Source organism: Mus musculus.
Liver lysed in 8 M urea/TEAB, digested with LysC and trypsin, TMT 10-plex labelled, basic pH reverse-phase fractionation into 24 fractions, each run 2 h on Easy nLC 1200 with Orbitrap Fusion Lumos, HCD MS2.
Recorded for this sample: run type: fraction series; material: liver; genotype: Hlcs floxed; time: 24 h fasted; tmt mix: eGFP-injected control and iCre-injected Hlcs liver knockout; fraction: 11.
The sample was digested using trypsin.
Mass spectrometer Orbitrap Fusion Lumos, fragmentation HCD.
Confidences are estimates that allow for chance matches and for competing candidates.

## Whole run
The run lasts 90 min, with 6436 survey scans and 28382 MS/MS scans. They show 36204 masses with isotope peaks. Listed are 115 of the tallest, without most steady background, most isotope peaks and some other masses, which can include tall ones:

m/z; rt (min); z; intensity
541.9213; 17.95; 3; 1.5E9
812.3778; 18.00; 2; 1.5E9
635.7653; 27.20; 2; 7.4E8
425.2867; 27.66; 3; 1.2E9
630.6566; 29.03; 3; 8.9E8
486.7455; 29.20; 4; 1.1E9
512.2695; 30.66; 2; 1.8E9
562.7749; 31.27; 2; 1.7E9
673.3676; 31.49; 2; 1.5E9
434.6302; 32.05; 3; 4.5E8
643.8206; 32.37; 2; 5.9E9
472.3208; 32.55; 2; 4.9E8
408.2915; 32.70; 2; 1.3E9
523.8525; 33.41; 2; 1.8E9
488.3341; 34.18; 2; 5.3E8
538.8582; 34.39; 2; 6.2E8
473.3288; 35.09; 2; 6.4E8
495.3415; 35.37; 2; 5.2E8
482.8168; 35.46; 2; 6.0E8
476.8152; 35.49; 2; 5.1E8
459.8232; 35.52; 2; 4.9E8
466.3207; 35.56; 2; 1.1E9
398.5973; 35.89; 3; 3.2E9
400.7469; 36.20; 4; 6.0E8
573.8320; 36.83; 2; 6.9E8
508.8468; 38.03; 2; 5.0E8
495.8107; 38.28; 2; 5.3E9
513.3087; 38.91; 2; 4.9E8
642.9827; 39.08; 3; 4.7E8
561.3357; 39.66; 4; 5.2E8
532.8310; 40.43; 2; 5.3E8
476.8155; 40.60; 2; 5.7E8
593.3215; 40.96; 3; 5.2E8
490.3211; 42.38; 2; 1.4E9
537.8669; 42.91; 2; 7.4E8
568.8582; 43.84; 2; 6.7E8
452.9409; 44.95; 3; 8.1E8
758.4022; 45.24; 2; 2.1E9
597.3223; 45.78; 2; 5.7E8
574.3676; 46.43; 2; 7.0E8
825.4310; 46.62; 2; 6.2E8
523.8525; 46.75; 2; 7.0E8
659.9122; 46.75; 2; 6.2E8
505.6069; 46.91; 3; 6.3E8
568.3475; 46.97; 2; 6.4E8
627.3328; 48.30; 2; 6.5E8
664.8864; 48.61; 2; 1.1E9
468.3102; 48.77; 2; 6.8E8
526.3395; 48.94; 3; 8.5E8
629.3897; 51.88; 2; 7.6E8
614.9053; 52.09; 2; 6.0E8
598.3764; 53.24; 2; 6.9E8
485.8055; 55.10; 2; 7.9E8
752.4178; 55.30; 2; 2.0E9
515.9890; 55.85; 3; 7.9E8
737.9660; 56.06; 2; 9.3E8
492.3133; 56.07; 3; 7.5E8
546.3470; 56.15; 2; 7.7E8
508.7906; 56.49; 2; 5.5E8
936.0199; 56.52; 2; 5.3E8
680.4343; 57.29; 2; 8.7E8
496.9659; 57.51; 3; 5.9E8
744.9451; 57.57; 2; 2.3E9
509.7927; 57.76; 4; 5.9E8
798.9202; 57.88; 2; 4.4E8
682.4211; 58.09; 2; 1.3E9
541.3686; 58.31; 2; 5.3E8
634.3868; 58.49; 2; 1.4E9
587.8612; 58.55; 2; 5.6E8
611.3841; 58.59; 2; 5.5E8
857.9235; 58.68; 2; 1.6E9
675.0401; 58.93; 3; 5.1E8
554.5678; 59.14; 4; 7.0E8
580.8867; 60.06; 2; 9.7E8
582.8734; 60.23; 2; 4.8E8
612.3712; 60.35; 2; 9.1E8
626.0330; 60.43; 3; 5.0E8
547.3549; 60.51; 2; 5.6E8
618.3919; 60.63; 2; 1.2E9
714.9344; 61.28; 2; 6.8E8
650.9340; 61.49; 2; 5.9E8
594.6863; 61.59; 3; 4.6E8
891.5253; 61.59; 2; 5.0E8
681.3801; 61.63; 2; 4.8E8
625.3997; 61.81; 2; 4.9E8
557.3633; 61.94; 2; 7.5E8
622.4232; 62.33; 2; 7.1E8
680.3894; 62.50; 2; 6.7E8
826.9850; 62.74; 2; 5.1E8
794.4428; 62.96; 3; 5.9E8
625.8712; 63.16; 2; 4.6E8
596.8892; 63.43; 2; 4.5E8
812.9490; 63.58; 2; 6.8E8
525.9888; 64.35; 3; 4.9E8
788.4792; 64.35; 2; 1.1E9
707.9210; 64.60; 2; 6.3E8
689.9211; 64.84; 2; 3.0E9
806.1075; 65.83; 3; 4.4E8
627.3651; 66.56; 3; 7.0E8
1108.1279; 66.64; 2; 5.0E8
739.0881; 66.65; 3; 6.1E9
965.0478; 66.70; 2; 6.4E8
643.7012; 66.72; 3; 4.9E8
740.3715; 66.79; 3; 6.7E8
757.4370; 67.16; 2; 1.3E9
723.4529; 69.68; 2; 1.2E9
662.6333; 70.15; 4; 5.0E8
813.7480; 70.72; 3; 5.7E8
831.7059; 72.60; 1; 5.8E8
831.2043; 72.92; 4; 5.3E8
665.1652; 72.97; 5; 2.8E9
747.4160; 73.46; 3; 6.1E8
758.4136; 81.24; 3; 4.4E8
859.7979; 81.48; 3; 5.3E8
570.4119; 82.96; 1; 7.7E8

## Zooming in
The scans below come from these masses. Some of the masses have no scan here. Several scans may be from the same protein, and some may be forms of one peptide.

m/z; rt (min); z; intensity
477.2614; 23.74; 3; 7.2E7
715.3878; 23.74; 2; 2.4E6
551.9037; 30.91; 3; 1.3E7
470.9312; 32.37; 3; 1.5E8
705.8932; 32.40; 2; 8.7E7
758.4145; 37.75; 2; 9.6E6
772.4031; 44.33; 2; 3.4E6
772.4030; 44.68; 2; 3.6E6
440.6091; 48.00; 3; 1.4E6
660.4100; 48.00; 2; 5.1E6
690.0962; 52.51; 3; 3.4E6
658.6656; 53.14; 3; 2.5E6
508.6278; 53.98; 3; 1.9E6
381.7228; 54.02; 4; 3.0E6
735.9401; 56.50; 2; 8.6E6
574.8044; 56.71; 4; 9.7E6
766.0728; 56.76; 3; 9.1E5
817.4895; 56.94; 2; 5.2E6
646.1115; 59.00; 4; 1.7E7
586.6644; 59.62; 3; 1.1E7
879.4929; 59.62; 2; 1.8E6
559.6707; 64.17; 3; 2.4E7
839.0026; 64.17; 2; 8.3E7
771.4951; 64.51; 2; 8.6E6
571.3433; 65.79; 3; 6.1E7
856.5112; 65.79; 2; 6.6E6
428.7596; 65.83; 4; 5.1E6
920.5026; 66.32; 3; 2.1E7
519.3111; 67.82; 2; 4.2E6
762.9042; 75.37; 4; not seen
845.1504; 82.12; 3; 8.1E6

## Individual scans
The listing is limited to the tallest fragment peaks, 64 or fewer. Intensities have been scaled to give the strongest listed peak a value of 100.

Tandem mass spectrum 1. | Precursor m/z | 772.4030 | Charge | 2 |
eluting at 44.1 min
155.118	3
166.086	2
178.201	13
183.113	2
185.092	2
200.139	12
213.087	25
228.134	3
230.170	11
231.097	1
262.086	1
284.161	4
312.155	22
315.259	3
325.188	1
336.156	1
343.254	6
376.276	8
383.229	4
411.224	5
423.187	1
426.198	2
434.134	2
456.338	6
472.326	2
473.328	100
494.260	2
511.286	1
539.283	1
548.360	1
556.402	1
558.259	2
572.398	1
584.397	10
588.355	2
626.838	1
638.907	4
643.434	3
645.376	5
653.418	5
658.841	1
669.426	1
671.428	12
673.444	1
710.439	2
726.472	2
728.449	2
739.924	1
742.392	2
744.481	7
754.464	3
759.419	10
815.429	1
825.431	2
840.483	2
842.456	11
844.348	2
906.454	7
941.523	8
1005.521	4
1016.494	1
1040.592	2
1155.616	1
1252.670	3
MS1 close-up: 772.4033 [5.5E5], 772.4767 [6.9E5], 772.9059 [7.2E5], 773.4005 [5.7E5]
Matched peaks: 376.28: y1; 473.33: y2; 588.36: y3; 645.38: y4; 759.42: y5; 906.45: y6; 1005.52: y7; 658.84: y10++; 228.13: b2; 325.19: b3; 539.28: b5; 742.39: y5-NH3; 842.46: y6-CH4SO; 941.52: y7-CH4SO; 494.26: y7-H2O++; 1040.59: y8-CH4SO; 1155.62: y9-CH4SO; 1252.67: y10-CH4SO; 626.84: y10-CH4SO++; 423.19: b4-NH3; 200.14: a2; 511.29: a5; 185.09: int(PD-CO); 213.09: int(PD); 262.09: int(M(ox)N); 312.16: int(PDV); 411.22: int(PDVV); 434.13: int(M(ox)NGD); 558.26: int(PDVVM(ox)); 230.17: intact tag
Best hit: NLPDVVM(ox)NGDPK(tmt) (99%)
Source protein: Cysteine desulfurase (Nfs1, Q9Z1J3)

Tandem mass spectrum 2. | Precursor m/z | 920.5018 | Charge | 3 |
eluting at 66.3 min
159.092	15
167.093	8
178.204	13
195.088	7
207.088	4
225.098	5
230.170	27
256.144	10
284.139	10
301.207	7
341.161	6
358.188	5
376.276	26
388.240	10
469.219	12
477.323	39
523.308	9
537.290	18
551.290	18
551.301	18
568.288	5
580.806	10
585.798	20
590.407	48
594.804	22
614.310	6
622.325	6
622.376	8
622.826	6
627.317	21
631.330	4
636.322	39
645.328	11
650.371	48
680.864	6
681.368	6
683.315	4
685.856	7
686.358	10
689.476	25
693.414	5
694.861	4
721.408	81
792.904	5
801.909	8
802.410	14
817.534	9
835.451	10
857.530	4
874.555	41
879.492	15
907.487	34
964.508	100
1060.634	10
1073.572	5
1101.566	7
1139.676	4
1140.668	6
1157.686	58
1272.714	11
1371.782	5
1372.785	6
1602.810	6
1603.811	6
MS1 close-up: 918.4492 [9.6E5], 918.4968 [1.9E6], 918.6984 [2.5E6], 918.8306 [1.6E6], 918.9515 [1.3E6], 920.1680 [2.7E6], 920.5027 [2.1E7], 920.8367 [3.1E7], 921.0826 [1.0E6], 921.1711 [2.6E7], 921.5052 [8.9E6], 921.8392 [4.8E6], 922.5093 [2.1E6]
Matched peaks: 376.28: y1; 477.32: y2; 590.41: y3; 689.48: y4; 817.53: y5; 874.56: y6; 1060.63: y7; 1157.69: y8; 1272.71: y9; 1371.78: y10; 301.21: b1; 388.24: b2; 551.30: b3; 650.37: b4; 721.41: b5; 907.49: b6; 964.51: b7; 1101.57: b8; 551.29: b8++; 594.80: b9++; 645.33: b10++; 694.86: b11++; 1602.81: b13; 801.91: b13++; 857.53: y6-NH3; 1139.68: y8-H2O; 1140.67: y8-NH3; 585.80: b9-H2O++; 636.32: b10-H2O++; 685.86: b11-H2O++; 792.90: b13-H2O++; 523.31: a3; 622.38: a4; 693.41: a5; 879.49: a6; 1073.57: a8; 167.09: int(GH-CO); 195.09: int(GH); 207.09: int(HS-H2O); 225.10: int(HS); 256.14: int(PW-CO); 284.14: int(PW); 341.16: int(PWG); 469.22: int(PWGQ); 568.29: int(PWGQV); 681.37: int(PWGQVL); 159.09: imm(W); 230.17: intact tag; 686.36: b11-H2O++ M+1; 802.41: b13++ M+1; 1372.79: y10 M+1; 1603.81: b13 M+1
Best hit: (tmt)-ASYVAWGHSTVVDPWGQVLTK(tmt) (99%)
Source protein: Omega-amidase NIT2 (Nit2, Q9JHW2)

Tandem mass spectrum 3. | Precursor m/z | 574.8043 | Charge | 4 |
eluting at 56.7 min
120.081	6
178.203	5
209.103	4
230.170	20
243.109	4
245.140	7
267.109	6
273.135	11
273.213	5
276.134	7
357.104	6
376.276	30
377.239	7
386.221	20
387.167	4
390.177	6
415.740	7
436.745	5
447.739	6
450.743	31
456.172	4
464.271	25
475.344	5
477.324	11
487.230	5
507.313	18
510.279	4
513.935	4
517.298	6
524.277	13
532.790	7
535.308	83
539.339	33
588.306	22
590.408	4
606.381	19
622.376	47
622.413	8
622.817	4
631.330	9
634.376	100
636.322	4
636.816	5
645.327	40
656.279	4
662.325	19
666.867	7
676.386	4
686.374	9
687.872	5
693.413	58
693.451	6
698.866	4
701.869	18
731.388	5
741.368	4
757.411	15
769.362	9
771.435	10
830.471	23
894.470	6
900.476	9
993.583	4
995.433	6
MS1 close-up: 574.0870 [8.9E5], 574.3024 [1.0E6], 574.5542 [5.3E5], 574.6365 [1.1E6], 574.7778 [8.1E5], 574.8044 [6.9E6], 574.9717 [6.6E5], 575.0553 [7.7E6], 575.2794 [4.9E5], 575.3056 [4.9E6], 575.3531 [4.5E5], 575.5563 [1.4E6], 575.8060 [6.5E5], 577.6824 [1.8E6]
Matched peaks: 376.28: y1; 539.34: y2; 686.37: y3; 757.41: y4; 894.47: y5; 447.74: y5++; 698.87: y9++; 377.24: b1; 464.27: b2; 535.31: b3; 634.38: b4; 771.44: b5; 386.22: b5++; 900.48: b6; 450.74: b6++; 524.28: b7++; 588.31: b8++; 645.33: b9++; 701.87: b10++; 513.94: b11+++; 622.38: y3-CH4SO; 693.41: y4-CH4SO; 830.47: y5-CH4SO; 415.74: y5-CH4SO++; 666.87: y9-CH4SO++; 517.30: b3-H2O; 636.32: b9-H2O++; 636.82: b9-NH3++; 507.31: a3; 606.38: a4; 209.10: int(HA); 243.11: int(QN); 267.11: int(HE); 276.13: int(FQ); 390.18: int(FQN); 120.08: imm(F); 230.17: intact tag
Best hit: (tmt)-FSAVHEFQNLHAM(ox)YK(tmt) (99%)
Source protein: Glycogen [starch] synthase, liver (Gys2, Q8VCB3)

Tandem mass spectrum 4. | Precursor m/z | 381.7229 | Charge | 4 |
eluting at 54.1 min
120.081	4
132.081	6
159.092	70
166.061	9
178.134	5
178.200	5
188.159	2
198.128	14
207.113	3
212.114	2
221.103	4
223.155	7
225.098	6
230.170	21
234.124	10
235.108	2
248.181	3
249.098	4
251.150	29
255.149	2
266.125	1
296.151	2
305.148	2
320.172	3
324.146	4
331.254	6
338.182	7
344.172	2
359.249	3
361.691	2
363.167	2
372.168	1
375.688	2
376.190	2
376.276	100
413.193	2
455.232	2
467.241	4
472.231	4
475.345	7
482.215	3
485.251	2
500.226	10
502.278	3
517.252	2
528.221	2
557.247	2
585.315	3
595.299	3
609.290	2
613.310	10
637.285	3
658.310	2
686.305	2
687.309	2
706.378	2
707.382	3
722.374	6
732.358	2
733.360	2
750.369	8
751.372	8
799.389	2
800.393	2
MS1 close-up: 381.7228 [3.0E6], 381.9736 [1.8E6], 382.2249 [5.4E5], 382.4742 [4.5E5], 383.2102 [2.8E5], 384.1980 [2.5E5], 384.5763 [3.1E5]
Matched peaks: 376.28: y1; 475.35: y2; 251.15: b2; 338.18: b3; 485.25: b4; 613.31: b5; 750.37: b6; 375.69: b6++; 359.25: y1-NH3; 320.17: b3-H2O; 467.24: b4-H2O; 234.12: b4-H2O++; 595.30: b5-H2O; 732.36: b6-H2O; 223.16: a2; 585.32: a5; 722.37: a6; 207.11: int(SF-CO); 225.10: int(HS); 235.11: int(SF); 266.13: int(QH); 296.15: int(HW-CO); 324.15: int(HW); 363.17: int(SFQ); 372.17: int(HSF); 413.19: int(FQH); 500.23: int(HSFQ); 120.08: imm(F); 159.09: imm(W); 230.17: intact tag
Best hit: LHSFQHWLVK(tmt) (99%)
Source protein: ATP synthase F(0) complex subunit a (Mtatp6, P00848)

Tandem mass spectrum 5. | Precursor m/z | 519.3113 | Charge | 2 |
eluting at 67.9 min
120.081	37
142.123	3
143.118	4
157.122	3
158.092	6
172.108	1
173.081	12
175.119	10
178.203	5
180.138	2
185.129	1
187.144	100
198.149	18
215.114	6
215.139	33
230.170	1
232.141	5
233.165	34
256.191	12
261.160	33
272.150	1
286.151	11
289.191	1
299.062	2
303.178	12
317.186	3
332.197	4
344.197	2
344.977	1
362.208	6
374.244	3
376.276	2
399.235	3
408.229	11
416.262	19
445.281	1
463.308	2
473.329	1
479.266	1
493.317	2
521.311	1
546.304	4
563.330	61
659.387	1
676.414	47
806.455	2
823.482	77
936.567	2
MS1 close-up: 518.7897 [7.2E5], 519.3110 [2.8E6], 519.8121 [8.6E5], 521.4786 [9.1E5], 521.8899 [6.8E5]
Matched peaks: 175.12: y1; 232.14: y2; 303.18: y3; 416.26: y4; 563.33: y5; 676.41: y6; 823.48: y7; 936.57: y8; 215.14: b2; 362.21: b3; 158.09: y1-NH3; 215.11: y2-NH3; 286.15: y3-NH3; 399.24: y4-NH3; 546.30: y5-NH3; 659.39: y6-NH3; 806.46: y7-NH3; 344.20: b3-H2O; 187.14: a2; 185.13: int(IA); 233.17: int(LF-CO); 261.16: int(LF); 332.20: int(FIA); 374.24: int(LFL); 408.23: int(FLF); 445.28: int(LFIA); 521.31: int(LFLF); 120.08: imm(F)
Best hit: TLFLFIAGR (99%)
Source protein: Glycogen [starch] synthase, liver (Gys2, Q8VCB3)

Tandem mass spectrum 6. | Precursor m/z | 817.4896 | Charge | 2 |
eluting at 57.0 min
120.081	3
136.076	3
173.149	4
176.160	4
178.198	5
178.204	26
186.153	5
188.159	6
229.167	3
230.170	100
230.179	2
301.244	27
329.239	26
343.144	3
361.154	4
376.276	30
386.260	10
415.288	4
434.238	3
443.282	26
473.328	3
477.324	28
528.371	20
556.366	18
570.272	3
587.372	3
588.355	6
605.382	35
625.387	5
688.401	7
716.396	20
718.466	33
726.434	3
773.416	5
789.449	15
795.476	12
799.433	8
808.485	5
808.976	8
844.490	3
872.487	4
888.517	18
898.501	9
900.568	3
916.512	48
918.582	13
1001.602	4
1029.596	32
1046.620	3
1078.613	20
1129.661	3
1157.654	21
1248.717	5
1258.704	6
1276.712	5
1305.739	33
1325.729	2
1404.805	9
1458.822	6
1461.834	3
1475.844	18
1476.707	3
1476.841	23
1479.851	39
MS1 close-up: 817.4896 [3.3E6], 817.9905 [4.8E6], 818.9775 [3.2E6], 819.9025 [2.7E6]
Matched peaks: 376.28: y1; 477.32: y2; 605.38: y3; 718.47: y4; 918.58: y6; 1078.61: y7; 1248.72: y9; 1305.74: y10; 329.24: b1; 386.26: b2; 443.28: b3; 556.37: b4; 716.40: b5; 916.51: b7; 1029.60: b8; 1157.65: b9; 1258.70: b10; 587.37: y3-H2O; 588.36: y3-NH3; 900.57: y6-H2O; 799.43: b6-H2O; 898.50: b7-H2O; 301.24: a1; 415.29: a3; 528.37: a4; 688.40: a5; 888.52: a7; 1001.60: a8; 1129.66: a9; 808.49: p-H2O++; 808.98: p-NH3++; 343.14: int(C(cam)TV-H2O); 361.15: int(C(cam)TV); 230.17: intact tag
Best hit: (tmt)-VGGIC(cam)TVIQTK(tmt) (99%)
Source protein: Glycogen [starch] synthase, liver (Gys2, Q8VCB3)

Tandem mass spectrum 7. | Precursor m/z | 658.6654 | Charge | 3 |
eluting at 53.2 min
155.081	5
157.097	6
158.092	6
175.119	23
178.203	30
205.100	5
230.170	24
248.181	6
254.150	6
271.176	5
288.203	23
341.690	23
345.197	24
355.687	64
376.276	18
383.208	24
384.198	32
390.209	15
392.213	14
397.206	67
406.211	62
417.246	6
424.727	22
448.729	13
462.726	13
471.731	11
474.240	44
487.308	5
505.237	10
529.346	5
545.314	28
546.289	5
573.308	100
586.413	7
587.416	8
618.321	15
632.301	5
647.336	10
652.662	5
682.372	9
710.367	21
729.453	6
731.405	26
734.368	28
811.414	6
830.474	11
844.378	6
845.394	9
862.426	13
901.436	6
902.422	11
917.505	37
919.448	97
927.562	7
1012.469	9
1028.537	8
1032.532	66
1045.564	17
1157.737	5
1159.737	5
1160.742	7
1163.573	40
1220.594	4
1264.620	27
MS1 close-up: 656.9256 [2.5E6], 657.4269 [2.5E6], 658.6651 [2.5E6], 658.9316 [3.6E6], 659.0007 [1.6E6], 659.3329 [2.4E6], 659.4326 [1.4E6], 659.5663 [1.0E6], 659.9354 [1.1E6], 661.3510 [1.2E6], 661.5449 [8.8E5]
Matched peaks: 175.12: y1; 288.20: y2; 417.25: y3; 546.29: y4; 647.34: y5; 734.37: y6; 862.43: y7; 919.45: y8; 1032.53: y9; 1163.57: y10; 1264.62: y11; 345.20: b1; 474.24: b2; 573.31: b3; 710.37: b4; 355.69: b4++; 811.41: b5; 406.21: b5++; 471.73: b6++; 158.09: y1-NH3; 271.18: y2-NH3; 845.39: y7-NH3; 901.44: y8-H2O; 902.42: y8-NH3; 397.21: b5-H2O++; 462.73: b6-H2O++; 545.31: a3; 682.37: a4; 652.66: p-H2O+++; 230.17: intact tag
Best hit: (tmt)-N(deam)EVHTMLGQSTEEIR (99%)
Source protein: Apolipoprotein E (Apoe, P08226)

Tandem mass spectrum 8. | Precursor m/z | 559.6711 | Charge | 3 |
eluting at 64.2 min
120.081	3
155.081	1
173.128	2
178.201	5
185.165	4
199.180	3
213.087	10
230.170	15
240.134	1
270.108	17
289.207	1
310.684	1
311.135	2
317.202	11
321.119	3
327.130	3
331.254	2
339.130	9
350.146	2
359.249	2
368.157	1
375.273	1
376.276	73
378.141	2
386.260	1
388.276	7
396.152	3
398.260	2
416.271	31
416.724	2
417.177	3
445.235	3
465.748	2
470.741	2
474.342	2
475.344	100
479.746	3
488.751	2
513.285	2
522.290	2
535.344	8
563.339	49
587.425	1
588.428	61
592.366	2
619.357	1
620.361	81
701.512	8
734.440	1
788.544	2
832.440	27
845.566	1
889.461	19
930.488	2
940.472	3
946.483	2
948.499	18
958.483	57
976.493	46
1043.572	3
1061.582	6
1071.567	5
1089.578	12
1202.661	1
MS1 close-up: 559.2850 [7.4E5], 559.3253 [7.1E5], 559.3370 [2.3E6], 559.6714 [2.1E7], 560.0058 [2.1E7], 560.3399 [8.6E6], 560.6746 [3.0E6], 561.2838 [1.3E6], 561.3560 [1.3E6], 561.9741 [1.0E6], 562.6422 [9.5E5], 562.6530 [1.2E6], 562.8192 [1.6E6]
Matched peaks: 376.28: y1; 475.34: y2; 588.43: y3; 701.51: y4; 788.54: y5; 845.57: y6; 317.20: b1; 416.27: b2; 563.34: b3; 620.36: b4; 832.44: b6; 889.46: b7; 976.49: b8; 1089.58: b9; 1202.66: b10; 359.25: y1-NH3; 386.26: y5-NH3++; 398.26: b2-H2O; 958.48: b8-H2O; 1071.57: b9-H2O; 289.21: a1; 388.28: a2; 535.34: a3; 592.37: a4; 948.50: a8; 1061.58: a9; 155.08: int(GP); 213.09: int(PD); 270.11: int(GPD); 327.13: int(GPDG); 417.18: int(FGPD); 120.08: imm(F); 230.17: intact tag
Best hit: (tmt)-SVFGPDGSLLVK(tmt) (99%)
Source protein: Omega-amidase NIT2 (Nit2, Q9JHW2)

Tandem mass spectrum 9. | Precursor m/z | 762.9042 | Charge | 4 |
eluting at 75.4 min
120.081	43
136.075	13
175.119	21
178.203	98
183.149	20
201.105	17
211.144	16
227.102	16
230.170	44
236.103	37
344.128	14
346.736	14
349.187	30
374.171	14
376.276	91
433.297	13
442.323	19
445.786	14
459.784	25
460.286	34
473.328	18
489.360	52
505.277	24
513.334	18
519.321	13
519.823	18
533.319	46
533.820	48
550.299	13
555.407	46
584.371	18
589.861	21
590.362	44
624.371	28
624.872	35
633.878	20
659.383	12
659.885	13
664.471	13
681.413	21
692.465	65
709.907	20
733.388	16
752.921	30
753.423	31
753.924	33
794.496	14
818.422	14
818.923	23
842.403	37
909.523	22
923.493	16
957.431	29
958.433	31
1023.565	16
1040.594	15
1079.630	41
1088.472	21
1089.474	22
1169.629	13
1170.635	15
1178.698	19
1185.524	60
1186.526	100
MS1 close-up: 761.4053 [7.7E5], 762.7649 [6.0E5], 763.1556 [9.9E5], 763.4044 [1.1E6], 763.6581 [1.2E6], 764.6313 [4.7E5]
Matched peaks: 175.12: y1; 550.30: y4; 842.40: y6; 957.43: y7; 1088.47: y8; 1185.52: y9; 442.32: b2; 555.41: b3; 692.47: b4; 346.74: b4++; 459.78: b6++; 533.32: b7++; 589.86: b8++; 624.37: b9-H2O++; 664.47: a4; 344.13: int(PMD); 374.17: int(PEF); 120.08: imm(F); 136.08: imm(Y); 230.17: intact tag; 533.82: b7++ M+1; 624.87: b9-H2O++ M+1; 958.43: y7 M+1; 1089.47: y8 M+1
Best hit: (tmt)-VILHPEFLSSTSPLLPMDYEEFVR (99%)
Source protein: Glycogen [starch] synthase, liver (Gys2, Q8VCB3)

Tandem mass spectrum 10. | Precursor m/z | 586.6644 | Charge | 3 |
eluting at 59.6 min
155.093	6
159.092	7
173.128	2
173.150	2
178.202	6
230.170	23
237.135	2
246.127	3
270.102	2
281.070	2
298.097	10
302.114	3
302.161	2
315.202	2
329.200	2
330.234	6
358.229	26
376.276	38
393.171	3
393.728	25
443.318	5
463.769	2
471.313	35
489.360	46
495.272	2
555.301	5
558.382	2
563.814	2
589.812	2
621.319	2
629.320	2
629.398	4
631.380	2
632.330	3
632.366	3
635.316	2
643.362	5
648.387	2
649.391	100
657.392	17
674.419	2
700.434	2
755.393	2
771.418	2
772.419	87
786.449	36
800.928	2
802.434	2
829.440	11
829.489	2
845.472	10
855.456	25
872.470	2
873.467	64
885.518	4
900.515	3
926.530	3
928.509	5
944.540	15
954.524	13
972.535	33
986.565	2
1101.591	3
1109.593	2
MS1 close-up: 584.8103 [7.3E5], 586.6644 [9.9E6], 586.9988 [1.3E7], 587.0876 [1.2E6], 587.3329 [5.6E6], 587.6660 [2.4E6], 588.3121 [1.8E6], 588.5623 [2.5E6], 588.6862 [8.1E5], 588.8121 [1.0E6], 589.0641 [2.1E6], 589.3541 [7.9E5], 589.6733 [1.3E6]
Matched peaks: 376.28: y1; 489.36: y2; 649.39: y3; 786.45: y4; 393.73: y4++; 885.52: y5; 986.57: y6; 1101.59: y7; 358.23: b1; 471.31: b2; 657.39: b3; 772.42: b4; 873.47: b5; 972.54: b6; 1109.59: b7; 555.30: b7++; 635.32: b8++; 631.38: y3-H2O; 632.37: y3-NH3; 755.39: b4-NH3; 855.46: b5-H2O; 954.52: b6-H2O; 330.23: a1; 443.32: a2; 629.40: a3; 845.47: a5; 944.54: a6; 237.14: int(VH); 270.10: int(HC(cam)-CO); 298.10: int(HC(cam)); 302.11: int(WD); 159.09: imm(W); 230.17: intact tag
Best hit: (tmt)-QLWDTVHC(cam)LK(tmt) (99%)
Source protein: Glycogen [starch] synthase, liver (Gys2, Q8VCB3)

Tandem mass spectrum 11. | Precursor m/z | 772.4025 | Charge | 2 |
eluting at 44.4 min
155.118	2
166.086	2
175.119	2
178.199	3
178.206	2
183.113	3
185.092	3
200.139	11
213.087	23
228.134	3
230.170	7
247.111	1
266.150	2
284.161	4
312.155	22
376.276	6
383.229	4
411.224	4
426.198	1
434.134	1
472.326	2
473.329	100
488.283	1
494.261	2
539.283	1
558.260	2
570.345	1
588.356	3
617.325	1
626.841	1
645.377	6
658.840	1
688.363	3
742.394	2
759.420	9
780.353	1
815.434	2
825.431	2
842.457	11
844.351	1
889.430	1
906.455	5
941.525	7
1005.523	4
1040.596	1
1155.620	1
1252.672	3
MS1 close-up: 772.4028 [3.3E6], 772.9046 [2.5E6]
Same precursor as scan 1 and at about the same time. The peaks in common include scan 1's y1, y2, y3, y4, y5, y6, y7 and y10++.
Matched peaks: 376.28: y1; 473.33: y2; 588.36: y3; 645.38: y4; 759.42: y5; 906.46: y6; 1005.52: y7; 658.84: y10++; 228.13: b2; 539.28: b5; 570.35: y3-H2O; 742.39: y5-NH3; 842.46: y6-CH4SO; 889.43: y6-NH3; 941.53: y7-CH4SO; 494.26: y7-H2O++; 1040.60: y8-CH4SO; 1155.62: y9-CH4SO; 1252.67: y10-CH4SO; 626.84: y10-CH4SO++; 200.14: a2; 185.09: int(PD-CO); 213.09: int(PD); 247.11: int(VM(ox)); 312.16: int(PDV); 411.22: int(PDVV); 434.13: int(M(ox)NGD); 558.26: int(PDVVM(ox)); 230.17: intact tag
Best hit: NLPDVVM(ox)NGDPK(tmt) (99%)
Source protein: Cysteine desulfurase (Nfs1, Q9Z1J3)

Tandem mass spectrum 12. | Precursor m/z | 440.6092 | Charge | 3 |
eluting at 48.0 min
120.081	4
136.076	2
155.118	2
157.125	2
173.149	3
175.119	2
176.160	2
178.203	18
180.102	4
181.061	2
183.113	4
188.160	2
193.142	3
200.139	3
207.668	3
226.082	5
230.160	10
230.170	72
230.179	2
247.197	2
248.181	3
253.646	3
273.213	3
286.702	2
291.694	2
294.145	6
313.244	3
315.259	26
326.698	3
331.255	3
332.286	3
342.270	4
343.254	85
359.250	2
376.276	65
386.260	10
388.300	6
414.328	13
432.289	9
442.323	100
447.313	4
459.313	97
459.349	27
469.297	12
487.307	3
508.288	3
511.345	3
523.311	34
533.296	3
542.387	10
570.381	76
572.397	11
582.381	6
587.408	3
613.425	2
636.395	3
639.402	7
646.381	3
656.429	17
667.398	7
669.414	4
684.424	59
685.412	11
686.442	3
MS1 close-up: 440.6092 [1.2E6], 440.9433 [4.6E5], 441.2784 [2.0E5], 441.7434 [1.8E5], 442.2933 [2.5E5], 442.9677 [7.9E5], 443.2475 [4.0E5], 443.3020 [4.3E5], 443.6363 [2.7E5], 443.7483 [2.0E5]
Matched peaks: 376.28: y1; 523.31: y2; 636.40: y3; 343.25: b1; 442.32: b2; 570.38: b3; 684.42: b4; 359.25: y1-NH3; 459.31: y2-CH4SO; 253.65: y2-NH3++; 572.40: y3-CH4SO; 686.44: y4-CH4SO; 667.40: b4-NH3; 315.26: a1; 414.33: a2; 542.39: a3; 656.43: a4; 230.17: intact tag
Best hit: (tmt)-LVQNIM(ox)K(tmt) (99%)
Source protein: Cysteine desulfurase (Nfs1, Q9Z1J3)

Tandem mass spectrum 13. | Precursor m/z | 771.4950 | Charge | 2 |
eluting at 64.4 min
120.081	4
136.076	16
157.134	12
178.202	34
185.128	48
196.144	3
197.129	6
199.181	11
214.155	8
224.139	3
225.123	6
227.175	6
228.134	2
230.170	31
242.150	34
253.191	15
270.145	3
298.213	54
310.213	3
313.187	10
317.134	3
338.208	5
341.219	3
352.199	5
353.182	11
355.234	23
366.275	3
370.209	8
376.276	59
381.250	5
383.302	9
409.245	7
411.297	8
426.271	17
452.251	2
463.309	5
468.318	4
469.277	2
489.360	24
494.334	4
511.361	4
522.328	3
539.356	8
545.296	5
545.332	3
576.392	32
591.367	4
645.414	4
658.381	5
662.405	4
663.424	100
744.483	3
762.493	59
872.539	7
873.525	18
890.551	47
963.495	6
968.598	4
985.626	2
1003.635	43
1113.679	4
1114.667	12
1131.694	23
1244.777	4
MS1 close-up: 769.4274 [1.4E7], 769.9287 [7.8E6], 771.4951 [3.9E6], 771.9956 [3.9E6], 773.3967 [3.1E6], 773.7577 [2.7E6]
Matched peaks: 376.28: y1; 489.36: y2; 576.39: y3; 663.42: y4; 762.49: y5; 890.55: y6; 1003.64: y7; 1131.69: y8; 1244.78: y9; 185.13: b2; 298.21: b3; 411.30: b4; 539.36: b5; 645.41: y4-H2O; 744.48: y5-H2O; 872.54: y6-H2O; 873.53: y6-NH3; 985.63: y7-H2O; 1113.68: y8-H2O; 1114.67: y8-NH3; 522.33: b5-NH3; 157.13: a2; 383.30: a4; 511.36: a5; 199.18: int(LI-CO); 214.16: int(IQ-CO); 227.18: int(LI); 228.13: int(QV); 242.15: int(IQ); 341.22: int(LQV); 355.23: int(LIQ); 370.21: int(QLQ); 426.27: int(ALIQ); 468.32: int(LIQL); 469.28: int(QLQV); 230.17: intact tag
Best hit: LALIQLQVSSIK(tmt) (99%)
Source protein: Omega-amidase NIT2 (Nit2, Q9JHW2)

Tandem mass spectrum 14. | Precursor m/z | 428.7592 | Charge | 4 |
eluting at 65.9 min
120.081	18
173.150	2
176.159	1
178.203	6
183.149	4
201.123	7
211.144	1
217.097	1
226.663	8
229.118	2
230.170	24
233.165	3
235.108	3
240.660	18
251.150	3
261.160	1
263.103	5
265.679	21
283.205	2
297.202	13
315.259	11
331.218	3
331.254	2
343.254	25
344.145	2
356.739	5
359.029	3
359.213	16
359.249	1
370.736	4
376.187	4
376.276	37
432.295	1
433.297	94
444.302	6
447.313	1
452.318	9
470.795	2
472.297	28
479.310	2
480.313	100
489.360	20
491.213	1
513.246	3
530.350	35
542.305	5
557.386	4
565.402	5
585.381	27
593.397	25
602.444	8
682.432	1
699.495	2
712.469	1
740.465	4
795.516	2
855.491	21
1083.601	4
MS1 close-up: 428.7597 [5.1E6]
Matched peaks: 376.28: y1; 433.30: y2; 530.35: y3; 265.68: y3++; 343.25: b1; 480.31: b2; 240.66: b2++; 593.40: b3; 297.20: b3++; 740.47: b4; 370.74: b4++; 855.49: b5; 1083.60: b7; 542.31: b7++; 359.25: y1-NH3; 315.26: a1; 452.32: a2; 565.40: a3; 712.47: a4; 201.12: int(DI-CO); 229.12: int(DI); 233.17: int(LF-CO); 235.11: int(FD-CO); 251.15: int(HL); 261.16: int(LF); 263.10: int(FD); 344.15: int(DID); 376.19: int(LFD); 491.21: int(FDID); 513.25: int(HLFD); 120.08: imm(F); 230.17: intact tag
Best hit: (tmt)-IHLFDIDVPGK(tmt) (99%)
Source protein: Omega-amidase NIT2 (Nit2, Q9JHW2)

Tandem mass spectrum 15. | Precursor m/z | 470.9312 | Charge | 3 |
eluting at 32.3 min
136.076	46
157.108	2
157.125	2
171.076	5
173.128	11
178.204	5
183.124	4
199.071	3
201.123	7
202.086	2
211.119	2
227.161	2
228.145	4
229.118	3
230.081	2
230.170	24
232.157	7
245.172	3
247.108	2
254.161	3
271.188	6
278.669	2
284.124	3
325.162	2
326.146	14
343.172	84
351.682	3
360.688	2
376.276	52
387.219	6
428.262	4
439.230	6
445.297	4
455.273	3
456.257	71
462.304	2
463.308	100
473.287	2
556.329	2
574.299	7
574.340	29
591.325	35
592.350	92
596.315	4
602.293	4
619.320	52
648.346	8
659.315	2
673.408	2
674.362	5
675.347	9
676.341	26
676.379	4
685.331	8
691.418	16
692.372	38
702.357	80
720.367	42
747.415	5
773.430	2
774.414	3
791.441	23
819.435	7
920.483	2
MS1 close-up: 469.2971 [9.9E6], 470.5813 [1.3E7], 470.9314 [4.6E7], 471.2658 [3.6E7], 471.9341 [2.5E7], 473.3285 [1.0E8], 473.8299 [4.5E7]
Matched peaks: 376.28: y1; 463.31: y2; 232.16: y2++; 592.35: y3; 691.42: y4; 228.15: b2; 343.17: b3; 456.26: b4; 619.32: b5; 720.37: b6; 360.69: b6++; 819.44: b7; 445.30: y2-H2O; 574.34: y3-H2O; 673.41: y4-H2O; 211.12: b2-NH3; 325.16: b3-H2O; 326.15: b3-NH3; 439.23: b4-NH3; 602.29: b5-NH3; 702.36: b6-H2O; 351.68: b6-H2O++; 428.26: a4; 591.33: a5; 692.37: a6; 791.44: a7; 173.13: int(TV-CO); 201.12: int(TV); 229.12: int(DL); 136.08: imm(Y); 230.17: intact tag
Best hit: RADLYTVESK(tmt) (99%)
Source protein: Omega-amidase NIT2 (Nit2, Q9JHW2)

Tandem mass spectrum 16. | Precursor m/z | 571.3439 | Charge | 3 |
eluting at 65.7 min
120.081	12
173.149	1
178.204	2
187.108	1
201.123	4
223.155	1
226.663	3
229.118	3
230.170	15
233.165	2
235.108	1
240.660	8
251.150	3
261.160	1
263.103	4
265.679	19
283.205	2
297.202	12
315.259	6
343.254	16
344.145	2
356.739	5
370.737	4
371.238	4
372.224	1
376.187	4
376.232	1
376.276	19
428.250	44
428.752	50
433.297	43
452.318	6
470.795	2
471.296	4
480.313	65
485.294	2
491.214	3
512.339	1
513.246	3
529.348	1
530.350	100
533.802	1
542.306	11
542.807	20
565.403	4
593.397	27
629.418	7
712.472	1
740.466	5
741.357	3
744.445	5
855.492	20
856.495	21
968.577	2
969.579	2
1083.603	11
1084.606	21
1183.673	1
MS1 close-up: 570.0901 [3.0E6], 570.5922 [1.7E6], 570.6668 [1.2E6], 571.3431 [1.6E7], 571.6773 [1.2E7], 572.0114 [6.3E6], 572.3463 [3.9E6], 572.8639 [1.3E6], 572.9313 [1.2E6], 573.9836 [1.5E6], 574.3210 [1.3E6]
Same neutral mass as scan 14, in a different charge state and at about the same time. Recurring here: that scan's b4++, b5, b7, b7++, y1, y2, y3 and y3++.
Matched peaks: 376.28: y1; 433.30: y2; 530.35: y3; 265.68: y3++; 629.42: y4; 744.45: y5; 343.25: b1; 480.31: b2; 240.66: b2++; 593.40: b3; 297.20: b3++; 740.47: b4; 370.74: b4++; 855.49: b5; 428.25: b5++; 968.58: b6; 1083.60: b7; 542.31: b7++; 512.34: y3-H2O; 315.26: a1; 452.32: a2; 565.40: a3; 712.47: a4; 201.12: int(DI-CO); 223.16: int(HL-CO); 229.12: int(DI); 233.17: int(LF-CO); 235.11: int(FD-CO); 251.15: int(HL); 261.16: int(LF); 263.10: int(FD); 344.15: int(DID); 376.19: int(LFD); 491.21: int(FDID); 513.25: int(HLFD); 120.08: imm(F); 230.17: intact tag; 856.50: b5 M+1; 969.58: b6 M+1
Best hit: (tmt)-IHLFDIDVPGK(tmt) (99%)
Source protein: Omega-amidase NIT2 (Nit2, Q9JHW2)

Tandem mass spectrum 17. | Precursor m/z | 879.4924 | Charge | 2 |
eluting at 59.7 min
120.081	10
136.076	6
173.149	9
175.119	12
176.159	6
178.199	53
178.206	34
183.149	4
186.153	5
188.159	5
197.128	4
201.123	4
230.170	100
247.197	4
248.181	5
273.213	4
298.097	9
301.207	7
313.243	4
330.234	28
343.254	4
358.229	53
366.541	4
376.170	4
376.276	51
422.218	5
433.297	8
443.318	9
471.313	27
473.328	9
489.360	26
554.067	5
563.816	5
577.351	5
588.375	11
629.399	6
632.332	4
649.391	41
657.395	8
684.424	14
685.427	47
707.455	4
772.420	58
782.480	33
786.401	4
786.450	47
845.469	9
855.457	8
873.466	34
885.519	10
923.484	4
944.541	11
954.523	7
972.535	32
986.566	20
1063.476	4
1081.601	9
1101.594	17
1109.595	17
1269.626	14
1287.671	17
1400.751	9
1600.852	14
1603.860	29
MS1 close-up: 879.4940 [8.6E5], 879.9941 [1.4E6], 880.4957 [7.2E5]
The same neutral mass as scan 10, at another charge and at about the same time. Recurring here: scan 10's b7, y1, y2, y3, y4, y5, y6 and y7.
Matched peaks: 376.28: y1; 489.36: y2; 649.39: y3; 786.45: y4; 885.52: y5; 986.57: y6; 1101.59: y7; 1287.67: y8; 1400.75: y9; 358.23: b1; 471.31: b2; 657.40: b3; 772.42: b4; 873.47: b5; 972.54: b6; 1109.60: b7; 1269.63: b8; 855.46: b5-H2O; 954.52: b6-H2O; 330.23: a1; 443.32: a2; 629.40: a3; 845.47: a5; 944.54: a6; 1081.60: a7; 201.12: int(TV); 298.10: int(HC(cam)); 230.17: intact tag
Best hit: (tmt)-QLWDTVHC(cam)LK(tmt) (99%)
Source protein: Glycogen [starch] synthase, liver (Gys2, Q8VCB3)

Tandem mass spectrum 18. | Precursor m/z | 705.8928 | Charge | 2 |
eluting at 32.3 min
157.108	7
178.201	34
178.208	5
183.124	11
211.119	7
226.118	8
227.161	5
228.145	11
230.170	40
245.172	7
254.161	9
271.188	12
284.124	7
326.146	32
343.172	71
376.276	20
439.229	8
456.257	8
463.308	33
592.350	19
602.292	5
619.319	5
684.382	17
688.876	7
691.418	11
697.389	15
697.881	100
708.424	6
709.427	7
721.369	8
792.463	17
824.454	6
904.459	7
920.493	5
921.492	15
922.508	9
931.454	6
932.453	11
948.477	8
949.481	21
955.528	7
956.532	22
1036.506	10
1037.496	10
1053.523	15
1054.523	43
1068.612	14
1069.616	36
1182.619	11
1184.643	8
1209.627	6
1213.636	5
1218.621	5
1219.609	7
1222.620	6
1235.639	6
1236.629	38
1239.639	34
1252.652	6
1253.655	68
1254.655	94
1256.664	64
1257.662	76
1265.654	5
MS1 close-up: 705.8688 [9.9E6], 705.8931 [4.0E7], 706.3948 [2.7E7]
Same neutral mass as scan 15, in a different charge state and at about the same time. Recurring here: scan 15's b2, b3, b4, b5, y1, y2, y3 and y4.
Matched peaks: 376.28: y1; 463.31: y2; 592.35: y3; 691.42: y4; 792.46: y5; 955.53: y6; 1068.61: y7; 228.15: b2; 343.17: b3; 456.26: b4; 619.32: b5; 948.48: b8; 211.12: b2-NH3; 326.15: b3-NH3; 439.23: b4-NH3; 602.29: b5-NH3; 931.45: b8-NH3; 230.17: intact tag
Best hit: RADLYTVESK(tmt) (99%)
Source protein: Omega-amidase NIT2 (Nit2, Q9JHW2)

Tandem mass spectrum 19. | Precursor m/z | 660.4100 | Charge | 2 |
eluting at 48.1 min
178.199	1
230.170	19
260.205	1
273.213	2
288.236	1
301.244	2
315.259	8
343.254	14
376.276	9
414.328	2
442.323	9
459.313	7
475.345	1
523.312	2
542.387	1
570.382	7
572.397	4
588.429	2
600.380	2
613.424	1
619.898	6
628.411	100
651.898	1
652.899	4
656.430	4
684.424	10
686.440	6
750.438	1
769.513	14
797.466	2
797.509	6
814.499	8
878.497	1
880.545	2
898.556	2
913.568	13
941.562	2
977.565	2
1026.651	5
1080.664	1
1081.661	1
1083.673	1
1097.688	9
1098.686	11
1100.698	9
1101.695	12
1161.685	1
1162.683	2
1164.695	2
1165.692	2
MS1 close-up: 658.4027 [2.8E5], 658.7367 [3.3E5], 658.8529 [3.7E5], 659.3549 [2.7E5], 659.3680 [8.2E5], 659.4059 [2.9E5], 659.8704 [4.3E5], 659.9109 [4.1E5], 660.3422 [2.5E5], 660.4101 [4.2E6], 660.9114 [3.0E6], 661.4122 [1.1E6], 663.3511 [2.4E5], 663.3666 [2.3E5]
The same neutral mass as scan 12, at another charge and at about the same time. The peaks in common include scan 12's b1, b2, b3, b4, y1 and y2.
Matched peaks: 376.28: y1; 523.31: y2; 750.44: y4; 878.50: y5; 977.57: y6; 343.25: b1; 442.32: b2; 570.38: b3; 684.42: b4; 797.51: b5; 459.31: y2-CH4SO; 572.40: y3-CH4SO; 686.44: y4-CH4SO; 814.50: y5-CH4SO; 913.57: y6-CH4SO; 880.55: b6-CH4SO; 315.26: a1; 414.33: a2; 542.39: a3; 656.43: a4; 769.51: a5; 628.41: p-CH4SO++; 651.90: p-NH3++; 230.17: intact tag
Best hit: (tmt)-LVQNIM(ox)K(tmt) (99%)
Source protein: Cysteine desulfurase (Nfs1, Q9Z1J3)

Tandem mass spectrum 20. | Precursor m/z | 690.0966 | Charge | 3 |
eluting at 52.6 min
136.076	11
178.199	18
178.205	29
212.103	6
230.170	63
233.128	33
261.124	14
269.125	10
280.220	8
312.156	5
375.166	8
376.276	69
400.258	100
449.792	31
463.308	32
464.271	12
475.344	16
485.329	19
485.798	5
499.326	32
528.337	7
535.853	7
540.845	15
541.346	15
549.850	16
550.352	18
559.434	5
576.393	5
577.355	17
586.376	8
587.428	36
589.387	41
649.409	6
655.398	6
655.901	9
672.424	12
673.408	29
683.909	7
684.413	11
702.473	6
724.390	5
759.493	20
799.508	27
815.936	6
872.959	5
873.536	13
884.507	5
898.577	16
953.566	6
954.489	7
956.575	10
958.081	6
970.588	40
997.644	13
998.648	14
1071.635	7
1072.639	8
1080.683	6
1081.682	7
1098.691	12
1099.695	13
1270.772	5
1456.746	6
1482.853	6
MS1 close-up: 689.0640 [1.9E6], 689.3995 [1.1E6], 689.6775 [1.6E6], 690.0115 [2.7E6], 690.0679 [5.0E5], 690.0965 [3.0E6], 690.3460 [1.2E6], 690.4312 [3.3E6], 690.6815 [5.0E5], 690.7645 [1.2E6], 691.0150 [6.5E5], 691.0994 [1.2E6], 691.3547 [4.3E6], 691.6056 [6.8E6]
Matched peaks: 376.28: y1; 475.34: y2; 589.39: y3; 702.47: y4; 759.49: y5; 873.54: y6; 970.59: y7; 485.80: y7++; 1071.64: y8; 587.43: b1; 799.51: b3; 400.26: b3++; 898.58: b4; 449.79: b4++; 997.64: b5; 499.33: b5++; 1098.69: b6; 549.85: b6++; 655.40: b8++; 683.91: b9++; 953.57: y7-NH3; 1080.68: b6-H2O; 540.85: b6-H2O++; 559.43: a1; 212.10: int(PN); 269.13: int(PNG); 312.16: int(PDV); 230.17: intact tag; 541.35: b6-H2O++ M+1; 550.35: b6++ M+1; 655.90: b8++ M+1; 684.41: b9++ M+1; 998.65: b5 M+1; 1072.64: y8 M+1; 1081.68: b6-H2O M+1; 1099.70: b6 M+1
Best hit: (tmt)-K(tmt)PDVVTPNGLNVK(tmt) (99%)
Source protein: Glycogen [starch] synthase, liver (Gys2, Q8VCB3)

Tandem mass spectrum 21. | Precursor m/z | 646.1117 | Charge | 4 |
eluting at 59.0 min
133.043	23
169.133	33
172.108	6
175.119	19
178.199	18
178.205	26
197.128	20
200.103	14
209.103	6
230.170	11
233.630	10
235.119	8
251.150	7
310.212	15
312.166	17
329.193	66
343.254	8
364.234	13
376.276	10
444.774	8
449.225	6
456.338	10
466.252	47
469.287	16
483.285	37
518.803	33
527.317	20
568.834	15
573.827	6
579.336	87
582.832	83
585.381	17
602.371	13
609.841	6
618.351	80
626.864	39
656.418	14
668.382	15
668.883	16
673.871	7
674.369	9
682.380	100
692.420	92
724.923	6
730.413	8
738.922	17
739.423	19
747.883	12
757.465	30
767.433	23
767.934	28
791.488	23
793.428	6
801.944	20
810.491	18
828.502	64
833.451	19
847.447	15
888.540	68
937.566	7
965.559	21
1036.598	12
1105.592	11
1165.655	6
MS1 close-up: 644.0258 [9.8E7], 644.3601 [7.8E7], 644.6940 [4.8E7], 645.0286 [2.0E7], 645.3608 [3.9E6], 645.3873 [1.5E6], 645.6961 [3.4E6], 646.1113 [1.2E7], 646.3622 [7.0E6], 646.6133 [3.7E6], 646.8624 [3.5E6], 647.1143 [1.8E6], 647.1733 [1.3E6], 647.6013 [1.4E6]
Matched peaks: 175.12: y1; 329.19: y3; 466.25: y4; 233.63: y4++; 579.34: y5; 692.42: y6; 791.49: y7; 888.54: y8; 444.77: y8++; 1105.59: y10; 609.84: y11++; 673.87: y12++; 343.25: b1; 456.34: b2; 585.38: b3; 656.42: b4; 757.47: b5; 828.50: b6; 965.56: b7; 483.29: b7++; 1036.60: b8; 518.80: b8++; 582.83: b9++; 618.35: b10++; 682.38: b11++; 738.92: b12++; 767.43: b13++; 847.45: b14++; 312.17: y3-NH3; 449.23: y4-NH3; 810.49: b6-H2O; 573.83: b9-H2O++; 730.41: b12-NH3++; 937.57: a7; 169.13: int(PV-CO); 172.11: int(AQ-CO); 197.13: int(PV); 200.10: int(AQ); 209.10: int(AH); 235.12: int(HP); 251.15: int(IH); 310.21: int(PVI); 364.23: int(IIH); 133.04: imm(C(cam)); 230.17: intact tag; 674.37: y12++ M+1; 739.42: b12++ M+1; 767.93: b13++ M+1
Best hit: (tmt)-ILEATAHAQAQLGC(cam)PVIIHPGR (99%)
Source protein: N-acetyltaurine hydrolase (Pter, Q60866)

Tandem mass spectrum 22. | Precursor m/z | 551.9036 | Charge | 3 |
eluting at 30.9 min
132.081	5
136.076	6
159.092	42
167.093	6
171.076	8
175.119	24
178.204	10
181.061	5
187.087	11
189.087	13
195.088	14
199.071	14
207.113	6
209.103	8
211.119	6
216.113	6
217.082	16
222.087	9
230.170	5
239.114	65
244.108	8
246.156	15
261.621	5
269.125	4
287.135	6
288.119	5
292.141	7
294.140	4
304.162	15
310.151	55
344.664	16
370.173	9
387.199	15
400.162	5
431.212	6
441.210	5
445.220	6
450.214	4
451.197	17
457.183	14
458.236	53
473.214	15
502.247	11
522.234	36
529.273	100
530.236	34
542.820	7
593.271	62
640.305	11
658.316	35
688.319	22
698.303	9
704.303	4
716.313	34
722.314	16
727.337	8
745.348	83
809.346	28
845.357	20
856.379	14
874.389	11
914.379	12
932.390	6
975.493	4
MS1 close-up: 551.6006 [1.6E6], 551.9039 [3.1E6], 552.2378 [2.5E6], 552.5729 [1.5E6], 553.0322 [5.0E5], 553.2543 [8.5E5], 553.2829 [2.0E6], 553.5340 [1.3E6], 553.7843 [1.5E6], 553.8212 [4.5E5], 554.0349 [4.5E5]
Matched peaks: 175.12: y1; 304.16: y2; 451.20: y3; 522.23: y4; 261.62: y4++; 593.27: y5; 722.31: y6; 809.35: y7; 239.11: b2; 310.15: b3; 473.21: b4; 530.24: b5; 716.31: b6; 845.36: b7; 932.39: b8; 287.14: y2-NH3; 387.20: y3-CH4SO; 458.24: y4-CH4SO; 529.27: y5-CH4SO; 658.32: y6-CH4SO; 704.30: y6-H2O; 745.35: y7-CH4SO; 874.39: y8-CH4SO; 292.14: b3-H2O; 698.30: b6-H2O; 914.38: b8-H2O; 211.12: a2; 445.22: a4; 688.32: a6; 189.09: int(ES-CO); 199.07: int(ES-H2O); 209.10: int(HA); 216.11: int(GW-CO); 217.08: int(ES); 244.11: int(GW); 288.12: int(SEA); 136.08: imm(Y); 159.09: imm(W)
Best hit: THAYGWESEAAM(ox)ER (99%)
Source protein: Cysteine desulfurase (Nfs1, Q9Z1J3)

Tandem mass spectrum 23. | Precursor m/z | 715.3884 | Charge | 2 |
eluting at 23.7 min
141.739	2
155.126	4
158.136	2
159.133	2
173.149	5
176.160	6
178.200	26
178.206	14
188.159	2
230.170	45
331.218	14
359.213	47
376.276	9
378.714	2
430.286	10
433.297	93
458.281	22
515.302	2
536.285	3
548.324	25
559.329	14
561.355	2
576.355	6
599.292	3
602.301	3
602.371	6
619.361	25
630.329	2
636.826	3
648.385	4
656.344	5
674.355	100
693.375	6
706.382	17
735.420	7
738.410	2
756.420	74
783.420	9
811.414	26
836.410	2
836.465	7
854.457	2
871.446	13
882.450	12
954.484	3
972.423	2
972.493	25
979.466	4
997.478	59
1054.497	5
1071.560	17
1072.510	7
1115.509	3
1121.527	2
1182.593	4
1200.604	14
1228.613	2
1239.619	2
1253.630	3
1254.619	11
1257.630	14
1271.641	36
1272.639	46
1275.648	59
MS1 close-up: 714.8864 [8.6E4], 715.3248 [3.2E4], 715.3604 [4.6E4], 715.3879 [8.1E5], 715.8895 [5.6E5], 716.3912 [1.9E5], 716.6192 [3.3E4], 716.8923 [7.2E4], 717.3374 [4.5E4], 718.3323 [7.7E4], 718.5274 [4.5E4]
Matched peaks: 376.28: y1; 433.30: y2; 548.32: y3; 619.36: y4; 756.42: y5; 378.71: y5++; 871.45: y6; 972.49: y7; 1071.56: y8; 536.29: y8++; 359.21: b1; 458.28: b2; 559.33: b3; 674.36: b4; 811.41: b5; 882.45: b6; 997.48: b7; 1054.50: b8; 738.41: y5-H2O; 954.48: y7-H2O; 656.34: b4-H2O; 979.47: b7-H2O; 331.22: a1; 430.29: a2; 783.42: a5; 854.46: a6; 706.38: p-H2O++; 230.17: intact tag
Best hit: (tmt)-EVTDHADGK(tmt) (99%)
Source protein: Glycogen [starch] synthase, liver (Gys2, Q8VCB3)

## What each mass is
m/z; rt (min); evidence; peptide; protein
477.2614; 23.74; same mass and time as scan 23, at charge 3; (tmt)-EVTDHADGK(tmt); Gys2
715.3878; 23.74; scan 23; (tmt)-EVTDHADGK(tmt); Gys2
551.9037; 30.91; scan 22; THAYGWESEAAM(ox)ER; Nfs1
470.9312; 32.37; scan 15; RADLYTVESK(tmt); Nit2
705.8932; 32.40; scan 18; RADLYTVESK(tmt); Nit2
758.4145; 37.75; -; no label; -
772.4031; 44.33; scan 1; NLPDVVM(ox)NGDPK(tmt); Nfs1
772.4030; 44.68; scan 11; NLPDVVM(ox)NGDPK(tmt); Nfs1
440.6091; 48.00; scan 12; (tmt)-LVQNIM(ox)K(tmt); Nfs1
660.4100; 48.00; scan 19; (tmt)-LVQNIM(ox)K(tmt); Nfs1
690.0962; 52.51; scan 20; (tmt)-K(tmt)PDVVTPNGLNVK(tmt); Gys2
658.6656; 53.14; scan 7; (tmt)-N(deam)EVHTMLGQSTEEIR; Apoe
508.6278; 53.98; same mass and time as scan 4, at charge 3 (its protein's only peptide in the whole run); LHSFQHWLVK(tmt); Mtatp6 (rests on one peptide)
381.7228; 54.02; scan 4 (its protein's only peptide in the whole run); LHSFQHWLVK(tmt); Mtatp6 (rests on one peptide)
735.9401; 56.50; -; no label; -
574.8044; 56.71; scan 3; (tmt)-FSAVHEFQNLHAM(ox)YK(tmt); Gys2
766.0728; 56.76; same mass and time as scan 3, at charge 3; (tmt)-FSAVHEFQNLHAM(ox)YK(tmt); Gys2
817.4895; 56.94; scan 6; (tmt)-VGGIC(cam)TVIQTK(tmt); Gys2
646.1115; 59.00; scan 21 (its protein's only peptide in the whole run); (tmt)-ILEATAHAQAQLGC(cam)PVIIHPGR; Pter (rests on one peptide)
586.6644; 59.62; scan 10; (tmt)-QLWDTVHC(cam)LK(tmt); Gys2
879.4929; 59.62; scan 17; (tmt)-QLWDTVHC(cam)LK(tmt); Gys2
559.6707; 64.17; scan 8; (tmt)-SVFGPDGSLLVK(tmt); Nit2
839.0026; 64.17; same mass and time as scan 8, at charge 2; (tmt)-SVFGPDGSLLVK(tmt); Nit2
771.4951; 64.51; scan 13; LALIQLQVSSIK(tmt); Nit2
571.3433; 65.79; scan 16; (tmt)-IHLFDIDVPGK(tmt); Nit2
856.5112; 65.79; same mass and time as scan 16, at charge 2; (tmt)-IHLFDIDVPGK(tmt); Nit2
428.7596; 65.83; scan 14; (tmt)-IHLFDIDVPGK(tmt); Nit2
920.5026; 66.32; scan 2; (tmt)-ASYVAWGHSTVVDPWGQVLTK(tmt); Nit2
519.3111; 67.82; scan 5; TLFLFIAGR; Gys2
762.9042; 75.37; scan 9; (tmt)-VILHPEFLSSTSPLLPMDYEEFVR; Gys2
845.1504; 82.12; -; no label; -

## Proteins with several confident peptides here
- Scans 1, 11, 12, 19 and 22: 3 peptides of Cysteine desulfurase (Nfs1, Q9Z1J3). These scans cover residues 94-107 and 331-349 of its 459 residues.
- Scans 2, 8, 13, 14, 15, 16 and 18: 5 peptides of Omega-amidase NIT2 (Nit2, Q9JHW2). These scans cover residues 6-17, 98-109, 113-123, 214-234 and 265-274 of its 276 residues.
- Scans 3, 5, 6, 9, 10, 17, 20 and 23: 7 peptides of Glycogen [starch] synthase, liver (Gys2, Q8VCB3). These scans cover residues 41-51, 165-173, 273-285, 287-301, 323-331, 388-397 and 475-498 of its 704 residues.